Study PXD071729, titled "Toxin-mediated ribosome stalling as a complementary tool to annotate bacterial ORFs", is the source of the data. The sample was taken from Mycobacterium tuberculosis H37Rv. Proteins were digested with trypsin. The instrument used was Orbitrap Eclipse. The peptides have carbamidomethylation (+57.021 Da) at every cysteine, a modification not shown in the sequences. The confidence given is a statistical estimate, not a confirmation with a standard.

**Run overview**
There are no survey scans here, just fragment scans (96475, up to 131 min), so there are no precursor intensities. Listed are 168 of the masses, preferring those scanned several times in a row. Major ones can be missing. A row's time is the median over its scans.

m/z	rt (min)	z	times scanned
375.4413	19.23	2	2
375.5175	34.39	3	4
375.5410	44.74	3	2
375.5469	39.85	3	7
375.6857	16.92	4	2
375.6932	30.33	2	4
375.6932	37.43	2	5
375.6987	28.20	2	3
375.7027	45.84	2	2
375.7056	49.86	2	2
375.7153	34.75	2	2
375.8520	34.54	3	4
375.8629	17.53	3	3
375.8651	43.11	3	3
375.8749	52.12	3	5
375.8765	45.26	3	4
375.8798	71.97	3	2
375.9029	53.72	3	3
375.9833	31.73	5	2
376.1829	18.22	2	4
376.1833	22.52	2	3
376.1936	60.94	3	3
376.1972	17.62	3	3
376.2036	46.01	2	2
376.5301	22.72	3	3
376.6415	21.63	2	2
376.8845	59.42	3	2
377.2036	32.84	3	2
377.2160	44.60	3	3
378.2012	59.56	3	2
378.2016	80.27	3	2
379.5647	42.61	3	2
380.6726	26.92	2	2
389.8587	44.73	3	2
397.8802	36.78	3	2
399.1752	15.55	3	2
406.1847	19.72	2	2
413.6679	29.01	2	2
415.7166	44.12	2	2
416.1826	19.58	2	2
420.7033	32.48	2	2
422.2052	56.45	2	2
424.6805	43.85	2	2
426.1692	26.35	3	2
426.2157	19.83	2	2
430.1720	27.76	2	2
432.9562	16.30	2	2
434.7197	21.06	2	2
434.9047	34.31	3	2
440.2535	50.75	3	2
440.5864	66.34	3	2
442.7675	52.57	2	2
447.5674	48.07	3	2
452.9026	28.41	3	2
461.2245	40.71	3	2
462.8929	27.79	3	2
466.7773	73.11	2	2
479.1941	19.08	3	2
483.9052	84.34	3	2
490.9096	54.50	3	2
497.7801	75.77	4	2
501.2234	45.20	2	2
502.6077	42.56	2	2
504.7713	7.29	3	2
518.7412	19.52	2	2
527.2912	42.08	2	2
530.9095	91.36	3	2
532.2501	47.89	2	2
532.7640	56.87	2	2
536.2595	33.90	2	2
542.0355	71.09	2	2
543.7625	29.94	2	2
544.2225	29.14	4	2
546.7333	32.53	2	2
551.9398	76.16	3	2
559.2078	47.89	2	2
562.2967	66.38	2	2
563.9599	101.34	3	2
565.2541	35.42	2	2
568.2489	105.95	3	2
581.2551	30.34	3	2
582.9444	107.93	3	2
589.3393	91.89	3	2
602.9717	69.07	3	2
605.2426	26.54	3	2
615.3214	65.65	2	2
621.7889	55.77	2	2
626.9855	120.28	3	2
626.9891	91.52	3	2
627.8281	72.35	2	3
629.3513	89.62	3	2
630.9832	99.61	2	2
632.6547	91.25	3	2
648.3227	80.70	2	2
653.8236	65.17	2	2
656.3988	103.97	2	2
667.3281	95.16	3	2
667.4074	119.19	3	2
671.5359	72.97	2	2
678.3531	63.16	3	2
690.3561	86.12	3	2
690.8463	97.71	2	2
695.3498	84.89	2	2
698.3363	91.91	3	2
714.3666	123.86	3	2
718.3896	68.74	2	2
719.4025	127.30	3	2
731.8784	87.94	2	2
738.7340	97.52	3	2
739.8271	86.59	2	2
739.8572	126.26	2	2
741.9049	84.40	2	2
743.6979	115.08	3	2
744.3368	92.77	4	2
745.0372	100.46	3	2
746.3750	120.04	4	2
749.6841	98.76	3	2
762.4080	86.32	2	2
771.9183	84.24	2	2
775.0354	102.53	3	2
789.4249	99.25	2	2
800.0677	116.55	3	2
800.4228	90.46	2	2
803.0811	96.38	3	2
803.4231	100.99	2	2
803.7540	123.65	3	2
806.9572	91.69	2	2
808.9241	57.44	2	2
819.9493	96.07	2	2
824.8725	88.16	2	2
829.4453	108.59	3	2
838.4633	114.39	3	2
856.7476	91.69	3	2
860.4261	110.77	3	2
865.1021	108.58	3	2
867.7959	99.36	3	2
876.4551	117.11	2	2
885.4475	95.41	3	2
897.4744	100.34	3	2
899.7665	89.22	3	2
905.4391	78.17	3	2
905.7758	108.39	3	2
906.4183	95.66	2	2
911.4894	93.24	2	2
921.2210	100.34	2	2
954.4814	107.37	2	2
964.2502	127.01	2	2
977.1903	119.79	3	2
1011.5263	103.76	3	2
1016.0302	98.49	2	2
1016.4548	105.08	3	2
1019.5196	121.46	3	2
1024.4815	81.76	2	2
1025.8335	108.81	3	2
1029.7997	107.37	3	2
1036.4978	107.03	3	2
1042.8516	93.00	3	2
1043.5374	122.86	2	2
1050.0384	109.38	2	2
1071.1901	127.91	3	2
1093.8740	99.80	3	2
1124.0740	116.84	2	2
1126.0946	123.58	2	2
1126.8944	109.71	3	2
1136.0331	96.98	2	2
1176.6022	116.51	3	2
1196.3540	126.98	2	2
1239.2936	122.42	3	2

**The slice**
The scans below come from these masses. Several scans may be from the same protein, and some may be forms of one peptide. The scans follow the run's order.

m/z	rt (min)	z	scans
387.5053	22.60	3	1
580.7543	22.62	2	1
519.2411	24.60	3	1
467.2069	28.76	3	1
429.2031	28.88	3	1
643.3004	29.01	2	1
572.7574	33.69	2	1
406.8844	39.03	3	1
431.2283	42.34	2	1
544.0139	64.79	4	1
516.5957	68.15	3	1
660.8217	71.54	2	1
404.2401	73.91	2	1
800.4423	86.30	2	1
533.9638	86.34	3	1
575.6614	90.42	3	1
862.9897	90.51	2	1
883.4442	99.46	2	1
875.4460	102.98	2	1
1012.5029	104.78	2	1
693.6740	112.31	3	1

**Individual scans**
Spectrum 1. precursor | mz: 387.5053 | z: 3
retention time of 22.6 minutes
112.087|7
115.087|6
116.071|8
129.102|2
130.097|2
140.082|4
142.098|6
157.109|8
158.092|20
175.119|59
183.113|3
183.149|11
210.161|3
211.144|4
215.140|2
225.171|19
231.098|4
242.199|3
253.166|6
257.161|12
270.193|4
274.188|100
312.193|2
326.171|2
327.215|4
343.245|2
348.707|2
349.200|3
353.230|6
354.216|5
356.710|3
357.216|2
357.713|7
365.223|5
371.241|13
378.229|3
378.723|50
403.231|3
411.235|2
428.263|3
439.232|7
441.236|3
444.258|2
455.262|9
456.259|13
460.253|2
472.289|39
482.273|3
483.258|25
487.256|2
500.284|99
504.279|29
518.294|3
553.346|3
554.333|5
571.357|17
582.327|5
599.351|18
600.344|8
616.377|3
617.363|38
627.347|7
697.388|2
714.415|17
Interpretation: DHQESLM(+15.99)ER [weak]
Explained peaks:
y4-CH4SO	500.284
y1	175.119
y1-NH3	158.092
y1-H2O	157.109
imm R-NH3	112.087

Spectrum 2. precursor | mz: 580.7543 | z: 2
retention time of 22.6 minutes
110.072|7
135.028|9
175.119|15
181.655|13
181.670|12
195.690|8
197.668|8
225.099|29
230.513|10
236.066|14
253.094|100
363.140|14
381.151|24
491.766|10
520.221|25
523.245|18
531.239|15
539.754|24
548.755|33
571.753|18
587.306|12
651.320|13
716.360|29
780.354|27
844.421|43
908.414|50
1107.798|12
Interpretation: DHQESLM(+15.99)ER [very strong]
Explained peaks:
b2	253.094
y7	908.414
y7-CH4SO	844.421
prec-CH4SO^2	548.755
a2	225.099
y6-CH4SO	716.360
y6	780.354
b3	381.151
prec-H2O^2	571.753
y8^2	523.245
y1	175.119
b3-H2O	363.140
y5	651.320
imm H	110.072

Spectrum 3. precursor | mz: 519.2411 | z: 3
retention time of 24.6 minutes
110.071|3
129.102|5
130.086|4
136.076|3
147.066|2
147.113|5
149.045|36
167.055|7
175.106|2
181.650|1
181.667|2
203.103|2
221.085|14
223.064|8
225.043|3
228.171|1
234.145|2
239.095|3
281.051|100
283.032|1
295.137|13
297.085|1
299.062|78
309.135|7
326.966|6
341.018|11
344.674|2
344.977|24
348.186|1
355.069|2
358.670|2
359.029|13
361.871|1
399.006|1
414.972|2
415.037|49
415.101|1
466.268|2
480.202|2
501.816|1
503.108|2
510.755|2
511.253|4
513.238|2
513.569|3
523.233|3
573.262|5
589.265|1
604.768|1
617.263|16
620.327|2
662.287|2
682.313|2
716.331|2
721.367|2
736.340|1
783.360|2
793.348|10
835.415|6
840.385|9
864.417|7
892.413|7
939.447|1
Interpretation: RYCHVGTGNYNSK [strong]
Explained peaks:
b4	617.263
y8	840.385
b4^2	309.135
y1	147.113
y1-H2O	129.102
y1-NH3	130.086
y4	511.253
b9^2	523.233
imm H	110.071
imm Y	136.076
prec-NH3^3	513.569
y6	682.313
b3	480.202
prec-H2O^3	513.238
y2	234.145
y7	783.360
b5^2	358.670
b5	716.331
a4	589.265
y9	939.447
b10^2	604.768
y3	348.186
Probable second peptide in the scan: RGETEYGVK, charge 2, m/z 519.76; its peaks: y4 466.268, b5 573.262, b7 793.348, b8 892.413

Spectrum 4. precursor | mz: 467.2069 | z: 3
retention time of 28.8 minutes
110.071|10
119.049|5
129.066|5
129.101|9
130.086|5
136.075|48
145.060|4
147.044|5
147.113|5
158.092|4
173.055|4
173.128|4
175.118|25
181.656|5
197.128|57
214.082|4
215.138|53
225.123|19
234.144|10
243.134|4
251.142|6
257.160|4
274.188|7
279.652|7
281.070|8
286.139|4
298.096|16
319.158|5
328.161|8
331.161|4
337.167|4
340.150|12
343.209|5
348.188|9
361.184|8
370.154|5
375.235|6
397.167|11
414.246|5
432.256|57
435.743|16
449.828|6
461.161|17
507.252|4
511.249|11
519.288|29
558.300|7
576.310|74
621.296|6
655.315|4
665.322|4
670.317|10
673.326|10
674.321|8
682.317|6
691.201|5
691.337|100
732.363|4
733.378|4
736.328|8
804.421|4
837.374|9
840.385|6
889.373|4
Relative to scan 3, this peptide measures about 156.10 Da lighter. Recurring here: scan 3's y1, y2, y3, y4, y6 and y8. Shifted by that mass: scan 3's b4 to 461.161 (b3 here).
Interpretation: YCHVGTGNYNSK [very strong]
Explained peaks:
imm Y	136.075
b3	461.161
y4	511.249
y2	234.144
imm H	110.071
y3	348.188
y1-H2O	129.101
y8	840.385
y6	682.317
y1	147.113
y1-NH3	130.086
y3-NH3	331.161

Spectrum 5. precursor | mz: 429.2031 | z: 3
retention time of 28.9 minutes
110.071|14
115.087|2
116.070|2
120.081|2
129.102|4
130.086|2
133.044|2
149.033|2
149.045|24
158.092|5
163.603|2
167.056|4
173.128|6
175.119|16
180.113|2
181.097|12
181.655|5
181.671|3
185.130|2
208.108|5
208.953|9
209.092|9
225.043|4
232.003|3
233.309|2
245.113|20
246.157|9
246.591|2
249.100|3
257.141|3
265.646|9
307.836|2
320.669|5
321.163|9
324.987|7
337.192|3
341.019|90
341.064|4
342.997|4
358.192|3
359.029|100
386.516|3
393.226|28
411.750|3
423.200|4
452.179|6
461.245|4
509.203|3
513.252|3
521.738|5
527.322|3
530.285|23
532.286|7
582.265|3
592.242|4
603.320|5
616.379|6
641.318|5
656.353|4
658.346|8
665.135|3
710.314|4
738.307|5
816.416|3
Interpretation: QPEDGTQHFAR [very strong]
Explained peaks:
y3	393.226
y4	530.285
y1	175.119
imm H	110.071
y2	246.157
b2-NH3	209.092
y5-NH3^2	321.163
y4^2	265.646
y5	658.346
b4-H2O	452.179
b2-H2O	208.108
b7-H2O	738.307
y1-NH3	158.092
y9-H2O^2	521.738
y5-NH3	641.318
prec-H2O^3	423.200
y7	816.416
b5-H2O	509.203
y10^3	386.516
y4-NH3	513.252
imm F	120.081

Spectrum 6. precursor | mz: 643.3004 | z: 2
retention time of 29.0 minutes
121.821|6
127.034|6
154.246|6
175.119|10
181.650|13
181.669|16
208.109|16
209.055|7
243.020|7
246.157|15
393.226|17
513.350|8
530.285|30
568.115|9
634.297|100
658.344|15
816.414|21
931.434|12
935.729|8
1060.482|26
Same neutral mass as scan 5, at another charge and at about the same time. Recurring here: scan 5's y1, y2, y3, y4, y5 and y7.
Interpretation: QPEDGTQHFAR [very strong]
Explained peaks:
prec-H2O^2	634.297
y4	530.285
y9	1060.482
y7	816.414
y3	393.226
b2-H2O	208.109
y5	658.344
y2	246.157
y8	931.434
y1	175.119

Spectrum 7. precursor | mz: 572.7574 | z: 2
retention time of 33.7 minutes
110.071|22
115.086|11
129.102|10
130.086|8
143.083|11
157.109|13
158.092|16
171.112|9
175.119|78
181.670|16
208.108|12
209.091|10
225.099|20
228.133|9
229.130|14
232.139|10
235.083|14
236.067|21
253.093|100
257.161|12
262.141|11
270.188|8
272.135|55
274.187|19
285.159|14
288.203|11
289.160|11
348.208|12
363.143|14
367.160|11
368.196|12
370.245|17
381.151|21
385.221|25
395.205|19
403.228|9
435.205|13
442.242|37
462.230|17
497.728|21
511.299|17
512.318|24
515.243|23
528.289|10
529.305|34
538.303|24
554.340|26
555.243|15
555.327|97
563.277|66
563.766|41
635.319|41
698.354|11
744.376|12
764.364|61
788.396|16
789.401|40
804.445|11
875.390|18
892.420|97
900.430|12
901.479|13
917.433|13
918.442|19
Relative to scan 2, this peptide measures about 15.99 Da lighter. The peaks in common include that scan's b2, b3 and y1. Shifted by that mass, divided by the ion's charge: scan 2's y5 to 635.319, y6 to 764.364, y7 to 892.420, y8^2 to 515.243.
Interpretation: DHQESLMER [very strong]
Explained peaks:
b2	253.093
y7	892.420
y1	175.119
y6	764.364
y5	635.319
y8^2	515.243
imm H	110.071
b3	381.151
a2	225.099
y7-NH3	875.390
y1-NH3	158.092
b2-H2O	235.083
b3-H2O	363.143
y3	435.205
y1-H2O	157.109

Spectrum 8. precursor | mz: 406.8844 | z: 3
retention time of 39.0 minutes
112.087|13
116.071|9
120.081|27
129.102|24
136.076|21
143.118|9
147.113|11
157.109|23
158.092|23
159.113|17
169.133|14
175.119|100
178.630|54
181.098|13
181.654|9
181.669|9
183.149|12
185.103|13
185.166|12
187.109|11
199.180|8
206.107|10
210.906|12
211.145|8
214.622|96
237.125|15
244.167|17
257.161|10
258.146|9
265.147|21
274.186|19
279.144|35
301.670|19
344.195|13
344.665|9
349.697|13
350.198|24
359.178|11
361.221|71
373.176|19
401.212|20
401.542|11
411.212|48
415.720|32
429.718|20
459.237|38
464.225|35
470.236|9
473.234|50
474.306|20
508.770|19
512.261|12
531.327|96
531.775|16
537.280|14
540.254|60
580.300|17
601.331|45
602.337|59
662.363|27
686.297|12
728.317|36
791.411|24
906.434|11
Interpretation: RRDEMGLSVR [very strong]
Explained peaks:
y1	175.119
b3^2	214.622
y5	531.327
y3	361.221
b4-NH3	540.254
b8^2	473.234
b3-NH3	411.212
b6-NH3	728.317
b4^2	279.144
b8-H2O^2	464.225
y6	662.363
y7	791.411
b2^2	157.109
y1-NH3	158.092
b7^2	429.718
y4	474.306
prec-NH3^3	401.212
b6^2	373.176
y2	274.186
internal SV-CO	159.113
y9^2	531.775
y3-NH3	344.195
imm R-NH3	112.087
y8	906.434
internal SV	187.109
b3-NH3^2	206.107
y2-NH3	257.161
internal GLS	258.146
b5^2	344.665

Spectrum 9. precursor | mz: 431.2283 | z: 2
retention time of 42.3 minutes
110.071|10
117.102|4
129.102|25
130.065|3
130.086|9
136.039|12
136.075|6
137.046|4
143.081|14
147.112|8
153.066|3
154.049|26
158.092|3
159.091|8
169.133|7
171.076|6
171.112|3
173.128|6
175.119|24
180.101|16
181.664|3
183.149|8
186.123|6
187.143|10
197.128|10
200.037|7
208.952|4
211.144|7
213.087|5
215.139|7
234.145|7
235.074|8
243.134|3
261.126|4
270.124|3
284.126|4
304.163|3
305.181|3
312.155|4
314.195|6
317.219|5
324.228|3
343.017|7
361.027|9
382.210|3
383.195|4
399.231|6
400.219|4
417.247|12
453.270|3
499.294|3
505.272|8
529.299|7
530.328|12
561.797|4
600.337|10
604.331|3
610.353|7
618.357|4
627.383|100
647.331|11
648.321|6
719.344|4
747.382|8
Interpretation: SM(+15.99)PLLER [very strong]
Explained peaks:
y5	627.383
y1	175.119
y3	417.247
y4	530.328
b2	235.074
y5-NH3	610.353
y3-H2O	399.231
y5^2	314.195
b2-CH4SO	171.076
y3-NH3	400.219
internal PLLE	453.270
y1-NH3	158.092
y2	304.163
internal PLL	324.228

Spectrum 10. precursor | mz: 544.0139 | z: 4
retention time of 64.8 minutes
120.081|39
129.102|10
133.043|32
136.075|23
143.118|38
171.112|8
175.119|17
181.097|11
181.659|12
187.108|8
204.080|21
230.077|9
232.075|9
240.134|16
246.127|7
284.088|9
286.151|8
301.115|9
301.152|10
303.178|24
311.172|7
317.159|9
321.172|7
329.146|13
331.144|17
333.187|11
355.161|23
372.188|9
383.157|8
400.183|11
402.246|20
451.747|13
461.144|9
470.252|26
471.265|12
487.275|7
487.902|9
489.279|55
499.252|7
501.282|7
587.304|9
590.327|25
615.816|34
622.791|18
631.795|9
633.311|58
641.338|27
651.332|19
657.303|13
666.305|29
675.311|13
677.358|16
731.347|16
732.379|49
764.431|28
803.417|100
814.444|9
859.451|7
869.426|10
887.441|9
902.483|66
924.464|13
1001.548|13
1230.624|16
Interpretation: EGDVLVHHPYDSFSTSVQR [very strong]
Explained peaks:
y4	489.279
imm F	120.081
b12-H2O^2	666.305
y5	590.327
y2	303.178
imm Y	136.075
y3	402.246
b11-H2O^2	622.791
y1	175.119
y6	677.358
b12^2	675.311
y4-H2O	471.265
b8-H2O	869.426
b3-H2O	284.088
b11^2	631.795
b8	887.441
y2-NH3	286.151
b4-H2O	383.157
internal LVHH	487.275
Probable second peptide in the scan: GLCAGGDVVAVYHSAR, charge 3, m/z 544.60; its peaks: b2 171.112, b3 331.144, y3 333.187, y5 633.311, y6 732.379, y7 803.417, y8 902.483, y9 1001.548, y12 1230.624

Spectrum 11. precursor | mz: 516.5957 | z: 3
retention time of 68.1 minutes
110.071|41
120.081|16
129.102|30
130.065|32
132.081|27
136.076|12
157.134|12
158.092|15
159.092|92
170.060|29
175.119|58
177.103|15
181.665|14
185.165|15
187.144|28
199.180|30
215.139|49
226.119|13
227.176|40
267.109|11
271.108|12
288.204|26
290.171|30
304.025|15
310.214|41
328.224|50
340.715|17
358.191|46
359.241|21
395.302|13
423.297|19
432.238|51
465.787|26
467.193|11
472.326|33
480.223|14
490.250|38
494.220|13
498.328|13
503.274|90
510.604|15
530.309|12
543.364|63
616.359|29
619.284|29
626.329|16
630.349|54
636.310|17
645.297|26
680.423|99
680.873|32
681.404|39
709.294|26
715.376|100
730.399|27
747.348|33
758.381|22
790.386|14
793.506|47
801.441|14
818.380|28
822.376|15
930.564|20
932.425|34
Interpretation: ARFDEQANIAWAR [very strong]
Explained peaks:
imm W	159.092
y4	503.274
y1	175.119
y3	432.238
b3-NH3	358.191
b4	490.250
b8	932.425
b6	747.348
b5	619.284
y5	616.359
b7	818.380
y6	730.399
imm F	120.081
y1-NH3	158.092
y7	801.441
a7	790.386
Probable second peptide in the scan: WTAEEHLHAIALR, charge 3, m/z 516.28; its peaks: y2 288.204, y3 359.241, y4 472.326, y5 543.364, y6 680.423, y7 793.506, y8 930.564

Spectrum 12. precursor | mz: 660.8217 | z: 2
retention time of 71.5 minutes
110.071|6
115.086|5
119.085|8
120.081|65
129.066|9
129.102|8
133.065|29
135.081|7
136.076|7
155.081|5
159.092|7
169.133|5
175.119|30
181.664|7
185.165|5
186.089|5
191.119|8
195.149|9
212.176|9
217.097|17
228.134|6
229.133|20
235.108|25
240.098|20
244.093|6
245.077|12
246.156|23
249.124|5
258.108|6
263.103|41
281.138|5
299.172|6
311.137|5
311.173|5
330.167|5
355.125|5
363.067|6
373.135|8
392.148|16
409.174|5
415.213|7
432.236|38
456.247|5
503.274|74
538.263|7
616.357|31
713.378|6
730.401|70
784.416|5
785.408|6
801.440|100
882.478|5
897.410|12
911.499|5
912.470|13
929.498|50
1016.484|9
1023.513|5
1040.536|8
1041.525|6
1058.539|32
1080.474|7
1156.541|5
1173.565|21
Against scan 11, the neutral mass is about 227.14 Da lighter. The peaks in common include that scan's y1, y3, y4, y5, y6 and y7. Moved by the same mass: scan 11's b5 to 392.148 (b3 here).
Interpretation: FDEQANIAWAR [very strong]
Explained peaks:
y7	801.440
y4	503.274
y6	730.401
imm F	120.081
y8	929.498
b2	263.103
y3	432.236
y9	1058.539
y5	616.357
y1	175.119
a2	235.108
y2	246.156
y10	1173.565
y2-NH3	229.133
internal EQ-H2O	240.098
b3	392.148
y8-NH3	912.470
internal DE	245.077
y9-H2O	1040.536
internal DEQ	373.135
y3-NH3	415.213
imm W	159.092
internal EQ	258.108
y6-NH3	713.378
internal ANI	299.172
internal NI	228.134
y7-NH3	784.416
y10-NH3	1156.541
internal AN	186.089
internal DEQ-H2O	355.125

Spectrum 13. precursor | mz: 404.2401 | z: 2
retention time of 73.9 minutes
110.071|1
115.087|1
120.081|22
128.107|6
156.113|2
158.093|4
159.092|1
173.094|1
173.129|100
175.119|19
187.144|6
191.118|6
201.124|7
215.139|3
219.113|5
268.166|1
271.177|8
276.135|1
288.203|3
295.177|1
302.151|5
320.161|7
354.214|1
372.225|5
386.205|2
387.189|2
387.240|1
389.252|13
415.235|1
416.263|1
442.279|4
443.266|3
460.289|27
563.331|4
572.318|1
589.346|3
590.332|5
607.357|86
Interpretation: SIFATLR [very strong]
Explained peaks:
a2	173.129
y5	607.357
y4	460.289
imm F	120.081
y1	175.119
y3	389.252
y2-NH3	271.177
b2	201.124
internal FAT	320.161
internal TL-CO	187.144
internal FA-CO	191.118
y3-NH3	372.225
internal FA	219.113
y5-NH3	590.332
internal FAT-H2O	302.151
y1-NH3	158.093
y4-H2O	442.279
y5-H2O	589.346
internal TL	215.139
y2	288.203
y4-NH3	443.266
y5-H2O^2	295.177
internal AT	173.094

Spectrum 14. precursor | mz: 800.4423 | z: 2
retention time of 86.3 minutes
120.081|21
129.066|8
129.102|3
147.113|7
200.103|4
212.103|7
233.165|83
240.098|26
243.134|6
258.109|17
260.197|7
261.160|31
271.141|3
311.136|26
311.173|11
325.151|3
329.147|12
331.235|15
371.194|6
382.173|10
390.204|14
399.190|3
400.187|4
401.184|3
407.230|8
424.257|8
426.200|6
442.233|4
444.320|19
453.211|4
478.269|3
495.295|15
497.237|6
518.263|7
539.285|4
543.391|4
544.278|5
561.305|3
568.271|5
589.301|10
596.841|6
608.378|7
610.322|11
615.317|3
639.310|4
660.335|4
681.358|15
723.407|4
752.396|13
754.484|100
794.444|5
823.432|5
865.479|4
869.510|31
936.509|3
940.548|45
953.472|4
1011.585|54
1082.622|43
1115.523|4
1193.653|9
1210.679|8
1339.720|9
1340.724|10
Interpretation: FIEQAAADPNVLAIK [very strong]
Explained peaks:
y7	754.484
a2	233.165
y10	1011.585
y9	940.548
y11	1082.622
b2	261.160
y8	869.510
internal EQA-H2O	311.136
internal EQ-H2O	240.098
imm F	120.081
y4	444.320
internal EQ	258.109
internal PNVLA	495.295
y3	331.235
b3	390.204
internal EQA	329.147
internal PNV	311.173
b5	589.301
y13+i	1340.724
y13	1339.720
y12-NH3	1193.653
y12	1210.679
internal PNVL	424.257
y1	147.113
internal PNVLAI	608.378
internal PN	212.103
b4	518.263
y2	260.197
internal IE	243.134
y12-H2O^2	596.841
internal IEQ	371.194
internal DPNV	426.200
internal QA	200.103
internal IEQA	442.233
b6	660.335
internal EQAA	400.187
y5	543.391
a5	561.305
internal QAA	271.141
y1-H2O	129.102

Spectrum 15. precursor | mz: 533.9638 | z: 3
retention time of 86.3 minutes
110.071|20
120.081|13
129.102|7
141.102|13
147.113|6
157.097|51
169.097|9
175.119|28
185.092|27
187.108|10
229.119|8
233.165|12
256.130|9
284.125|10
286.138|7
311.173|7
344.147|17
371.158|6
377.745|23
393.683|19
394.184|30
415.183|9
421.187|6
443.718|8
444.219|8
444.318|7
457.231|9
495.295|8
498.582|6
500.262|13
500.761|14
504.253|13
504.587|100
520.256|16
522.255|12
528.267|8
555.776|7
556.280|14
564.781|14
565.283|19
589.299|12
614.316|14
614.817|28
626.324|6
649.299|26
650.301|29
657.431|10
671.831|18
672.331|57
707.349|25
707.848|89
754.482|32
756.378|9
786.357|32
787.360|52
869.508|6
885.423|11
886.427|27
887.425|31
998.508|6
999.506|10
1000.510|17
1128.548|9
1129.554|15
The same neutral mass as scan 14, in a different charge state and at about the same time. Recurring here: that scan's b5, y1, y4, y7 and y8.
Interpretation: FIEQAAADPNVLAIK [strong]
Explained peaks:
y7	754.482
y7^2	377.745
imm F	120.081
a2	233.165
b5	589.299
y6	657.431
y4	444.318
y1-H2O	129.102
y8	869.508
y1	147.113
Probable second peptide in the scan: SPADVELVHEVMDR, charge 3, m/z 532.93; its peaks: y1 175.119, b2 185.092, b3 256.130, b4 371.158, y3 421.187, y4 520.256, y5 649.299, y6 786.357, y7 885.423, y8 998.508

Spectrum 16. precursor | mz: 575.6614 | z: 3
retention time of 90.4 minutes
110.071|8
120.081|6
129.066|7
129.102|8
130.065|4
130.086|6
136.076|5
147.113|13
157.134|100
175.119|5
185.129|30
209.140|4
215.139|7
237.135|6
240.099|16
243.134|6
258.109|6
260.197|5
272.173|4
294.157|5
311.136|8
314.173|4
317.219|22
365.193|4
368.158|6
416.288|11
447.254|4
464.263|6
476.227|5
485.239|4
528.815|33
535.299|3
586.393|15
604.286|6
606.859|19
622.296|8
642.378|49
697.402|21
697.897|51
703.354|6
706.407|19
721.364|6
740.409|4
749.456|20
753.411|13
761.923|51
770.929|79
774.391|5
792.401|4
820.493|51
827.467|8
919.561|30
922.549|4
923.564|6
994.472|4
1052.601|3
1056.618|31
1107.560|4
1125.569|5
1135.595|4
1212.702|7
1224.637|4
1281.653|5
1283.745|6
Interpretation: ALEQAGVHVAYGLVGLK [very strong]
Explained peaks:
a2	157.134
y15^2	770.929
y14-NH3^2	697.897
y15-H2O^2	761.923
y8	820.493
y13^2	642.378
y10^2	528.815
y10	1056.618
y9	919.561
b2	185.129
y3	317.219
y7	749.456
y14^2	706.407
y12^2	606.859
internal EQ-H2O	240.099
y6	586.393
y1	147.113
y4	416.288
y1-H2O	129.102
y16^2	827.467
imm H	110.071
internal LE-CO	215.139
y12	1212.702
internal AG	129.066
internal EQ	258.109
y13	1283.745
y1-NH3	130.086
internal LE	243.134
internal VH	237.135
imm Y	136.076
y2	260.197
internal GVH	294.157
b3	314.173
internal AGVH	365.193
internal VH-CO	209.140

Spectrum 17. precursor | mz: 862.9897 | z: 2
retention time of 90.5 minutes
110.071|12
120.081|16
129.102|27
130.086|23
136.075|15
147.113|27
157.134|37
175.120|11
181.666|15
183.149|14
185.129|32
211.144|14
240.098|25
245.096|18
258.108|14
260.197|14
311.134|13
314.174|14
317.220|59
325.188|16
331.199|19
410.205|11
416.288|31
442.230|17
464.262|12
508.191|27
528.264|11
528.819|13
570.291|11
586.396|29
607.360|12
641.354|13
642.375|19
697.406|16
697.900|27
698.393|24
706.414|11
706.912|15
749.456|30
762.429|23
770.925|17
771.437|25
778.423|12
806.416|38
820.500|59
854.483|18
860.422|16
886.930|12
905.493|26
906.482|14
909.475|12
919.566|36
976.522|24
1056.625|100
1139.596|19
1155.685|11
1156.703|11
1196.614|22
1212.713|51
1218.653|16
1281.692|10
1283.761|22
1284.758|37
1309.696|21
The same neutral mass as scan 16, at another charge and at about the same time. The peaks in common include scan 16's y9, y10, y10^2, y12, y13, y13^2, y14^2 and y15^2.
Interpretation: ALEQAGVHVAYGLVGLK [very strong]
Explained peaks:
y10	1056.625
y3	317.220
y8	820.500
y12	1212.713
b8	806.416
a2	157.134
y9	919.566
b2	185.129
y4	416.288
y7	749.456
y6	586.396
y1-H2O	129.102
y1	147.113
y14-NH3^2	697.900
b9	905.493
internal EQ-H2O	240.098
b10	976.522
y1-NH3	130.086
y15-NH3^2	762.429
y13	1283.761
b12	1196.614
b13	1309.696
b11	1139.596
y13^2	642.375
prec-NH3^2	854.483
b4	442.230
y15^2	770.925
imm Y	136.075
y14^2+i	706.912
y2	260.197
b3	314.174
internal EQ	258.108
y10^2	528.819
a8	778.423
imm H	110.071
y14^2	706.414
y11	1155.685
b6	570.291

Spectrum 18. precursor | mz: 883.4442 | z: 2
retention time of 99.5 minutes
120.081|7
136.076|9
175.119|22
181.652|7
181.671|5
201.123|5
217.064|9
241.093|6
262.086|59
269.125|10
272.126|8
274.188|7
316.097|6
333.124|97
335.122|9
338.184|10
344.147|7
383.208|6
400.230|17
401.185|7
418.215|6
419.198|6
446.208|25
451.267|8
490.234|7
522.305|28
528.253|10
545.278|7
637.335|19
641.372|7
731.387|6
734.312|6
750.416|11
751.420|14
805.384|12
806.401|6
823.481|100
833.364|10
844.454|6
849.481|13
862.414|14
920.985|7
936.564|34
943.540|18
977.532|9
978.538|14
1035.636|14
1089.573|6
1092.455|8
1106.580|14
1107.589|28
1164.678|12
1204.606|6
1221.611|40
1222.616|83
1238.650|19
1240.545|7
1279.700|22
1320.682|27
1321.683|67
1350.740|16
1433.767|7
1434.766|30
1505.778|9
Interpretation: M(+15.99)NALVDEQVIDALYR [very strong]
Explained peaks:
b3	333.124
b2	262.086
y10	1221.611
y4	522.305
y11	1320.682
b4	446.208
y1	175.119
y5	637.335
y9	1106.580
y7	849.481
y6	750.416
b5-NH3	528.253
y2	338.184
b3-CH4SO	269.125
imm Y	136.076
y3	451.267
b5	545.278
internal VDE	344.147
y12	1433.767
b3-NH3	316.097
a4	418.215

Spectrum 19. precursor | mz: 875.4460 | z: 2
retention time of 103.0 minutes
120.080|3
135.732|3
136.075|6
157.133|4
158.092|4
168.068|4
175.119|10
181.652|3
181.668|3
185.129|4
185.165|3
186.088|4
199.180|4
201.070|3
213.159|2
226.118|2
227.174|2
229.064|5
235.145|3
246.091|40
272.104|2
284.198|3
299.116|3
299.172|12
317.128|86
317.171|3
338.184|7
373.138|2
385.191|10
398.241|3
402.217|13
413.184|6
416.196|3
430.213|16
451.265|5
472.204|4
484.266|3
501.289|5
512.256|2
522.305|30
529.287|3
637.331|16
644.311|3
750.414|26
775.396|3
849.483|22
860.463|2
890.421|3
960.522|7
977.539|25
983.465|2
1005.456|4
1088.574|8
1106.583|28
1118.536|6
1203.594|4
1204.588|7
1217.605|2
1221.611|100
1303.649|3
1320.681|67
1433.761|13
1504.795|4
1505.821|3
Relative to scan 18, the neutral mass is about 16.00 Da lighter. Shared peaks include scan 18's y4, y5, y6, y7, y9, y10, y11 and y12. Shifted by that mass: that scan's b2 to 246.091, b3 to 317.128, b4 to 430.213, b5 to 529.287.
Interpretation: MNALVDEQVIDALYR [very strong]
Explained peaks:
y10	1221.611
b3	317.128
y11	1320.681
b2	246.091
y4	522.305
y9	1106.583
y6	750.414
y8	977.539
y7	849.483
b4	430.213
y5	637.331
y12	1433.761
a4	402.217
internal NAL	299.172
y1	175.119
y9-H2O	1088.574
y8-NH3	960.522
y2	338.184
y10-NH3	1204.588
b4-NH3	413.184
imm Y	136.075
a5	501.289
y3	451.265
b2-NH3	229.064
internal VDEQ	472.204
y10-H2O	1203.594
internal AL-CO	157.133
y1-NH3	158.092
y13	1504.795
internal NA	186.088
internal AL	185.129
internal NALV	398.241
y11-NH3	1303.649
b5	529.287
b3-H2O	299.116
internal LV-CO	185.165
b6	644.311
internal ALV	284.198
b9-NH3	983.465
internal LV	213.159
b5-NH3	512.256
internal DEQ	373.138

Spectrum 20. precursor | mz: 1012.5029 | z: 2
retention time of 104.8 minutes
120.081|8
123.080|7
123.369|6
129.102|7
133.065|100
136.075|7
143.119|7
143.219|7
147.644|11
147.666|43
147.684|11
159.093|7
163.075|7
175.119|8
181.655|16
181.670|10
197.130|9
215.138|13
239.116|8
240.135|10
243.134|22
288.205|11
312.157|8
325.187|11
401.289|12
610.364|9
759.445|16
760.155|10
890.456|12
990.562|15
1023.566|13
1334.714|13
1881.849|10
Interpretation: LEIADDM(+15.99)TESM(+15.99)LELLLR [strong]
Explained peaks:
b2	243.134
y8	990.562
a2	215.138
y3	401.289
y2	288.205
y1	175.119

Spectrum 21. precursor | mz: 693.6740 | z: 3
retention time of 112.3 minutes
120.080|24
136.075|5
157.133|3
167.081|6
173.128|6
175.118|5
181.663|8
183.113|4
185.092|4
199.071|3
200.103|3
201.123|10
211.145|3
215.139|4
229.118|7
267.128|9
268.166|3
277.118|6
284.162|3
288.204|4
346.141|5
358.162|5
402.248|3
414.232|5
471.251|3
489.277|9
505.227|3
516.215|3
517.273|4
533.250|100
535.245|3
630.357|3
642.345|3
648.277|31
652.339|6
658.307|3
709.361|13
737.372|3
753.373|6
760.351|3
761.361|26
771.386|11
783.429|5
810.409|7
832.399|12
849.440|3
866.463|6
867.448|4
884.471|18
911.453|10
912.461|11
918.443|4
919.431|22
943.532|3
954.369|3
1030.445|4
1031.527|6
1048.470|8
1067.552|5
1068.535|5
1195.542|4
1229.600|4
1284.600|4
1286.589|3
Interpretation: LTAQLDELFESALDPCTR [very strong]
Explained peaks:
y4	533.250
y5	648.277
y6	761.361
imm F	120.080
y8	919.431
b8	884.471
y7	832.399
b7	771.386
internal LD-CO	201.123
y4^2	267.128
y9	1048.470
internal LD	229.118
b8-H2O	866.463
b7-H2O	753.373
internal FE	277.118
y1	175.118
internal LDE	358.162
b4	414.232
b11-H2O	1229.600
y10	1195.542
b8-NH3	867.448
b2	215.139
b3-H2O	268.166
internal DELF	505.227
internal AQ	200.103
b6	642.345

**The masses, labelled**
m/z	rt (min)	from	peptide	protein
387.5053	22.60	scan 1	DHQESLM(+15.99)ER (uncertain)	ppk, if the peptide is right
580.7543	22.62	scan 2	DHQESLM(+15.99)ER	ppk
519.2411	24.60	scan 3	RYCHVGTGNYNSK	ppk
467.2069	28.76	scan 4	YCHVGTGNYNSK	ppk
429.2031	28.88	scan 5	QPEDGTQHFAR	ppk
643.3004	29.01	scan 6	QPEDGTQHFAR	ppk
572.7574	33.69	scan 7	DHQESLMER	ppk
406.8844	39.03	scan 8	RRDEMGLSVR	ppk
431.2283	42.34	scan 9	SM(+15.99)PLLER	ppk
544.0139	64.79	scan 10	EGDVLVHHPYDSFSTSVQR	ppk
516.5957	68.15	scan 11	ARFDEQANIAWAR	ppk
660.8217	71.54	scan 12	FDEQANIAWAR	ppk
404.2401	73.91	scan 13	SIFATLR	ppk
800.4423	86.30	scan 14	FIEQAAADPNVLAIK	ppk
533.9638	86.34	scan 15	FIEQAAADPNVLAIK	ppk
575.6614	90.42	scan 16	ALEQAGVHVAYGLVGLK	ppk
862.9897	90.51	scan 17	ALEQAGVHVAYGLVGLK	ppk
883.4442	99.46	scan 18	M(+15.99)NALVDEQVIDALYR	ppk
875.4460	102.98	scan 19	MNALVDEQVIDALYR	ppk
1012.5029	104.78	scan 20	LEIADDM(+15.99)TESM(+15.99)LELLLR	ppk
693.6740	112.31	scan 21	LTAQLDELFESALDPCTR	ppk

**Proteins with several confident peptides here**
- Scans 2, 3, 4, 5, 6, 7, 8, 9, 10, 11, 12, 13, 14, 15, 16, 17, 18, 19, 20 and 21: 15 peptides of Polyphosphate kinase (ppk, P9WHV9). These scans cover residues 75-81, 105-114, 211-221, 317-333, 386-426, 460-489, 507-519, 597-611, 691-708 and 730-738 of its 742 residues. Scan 1 may belong here too.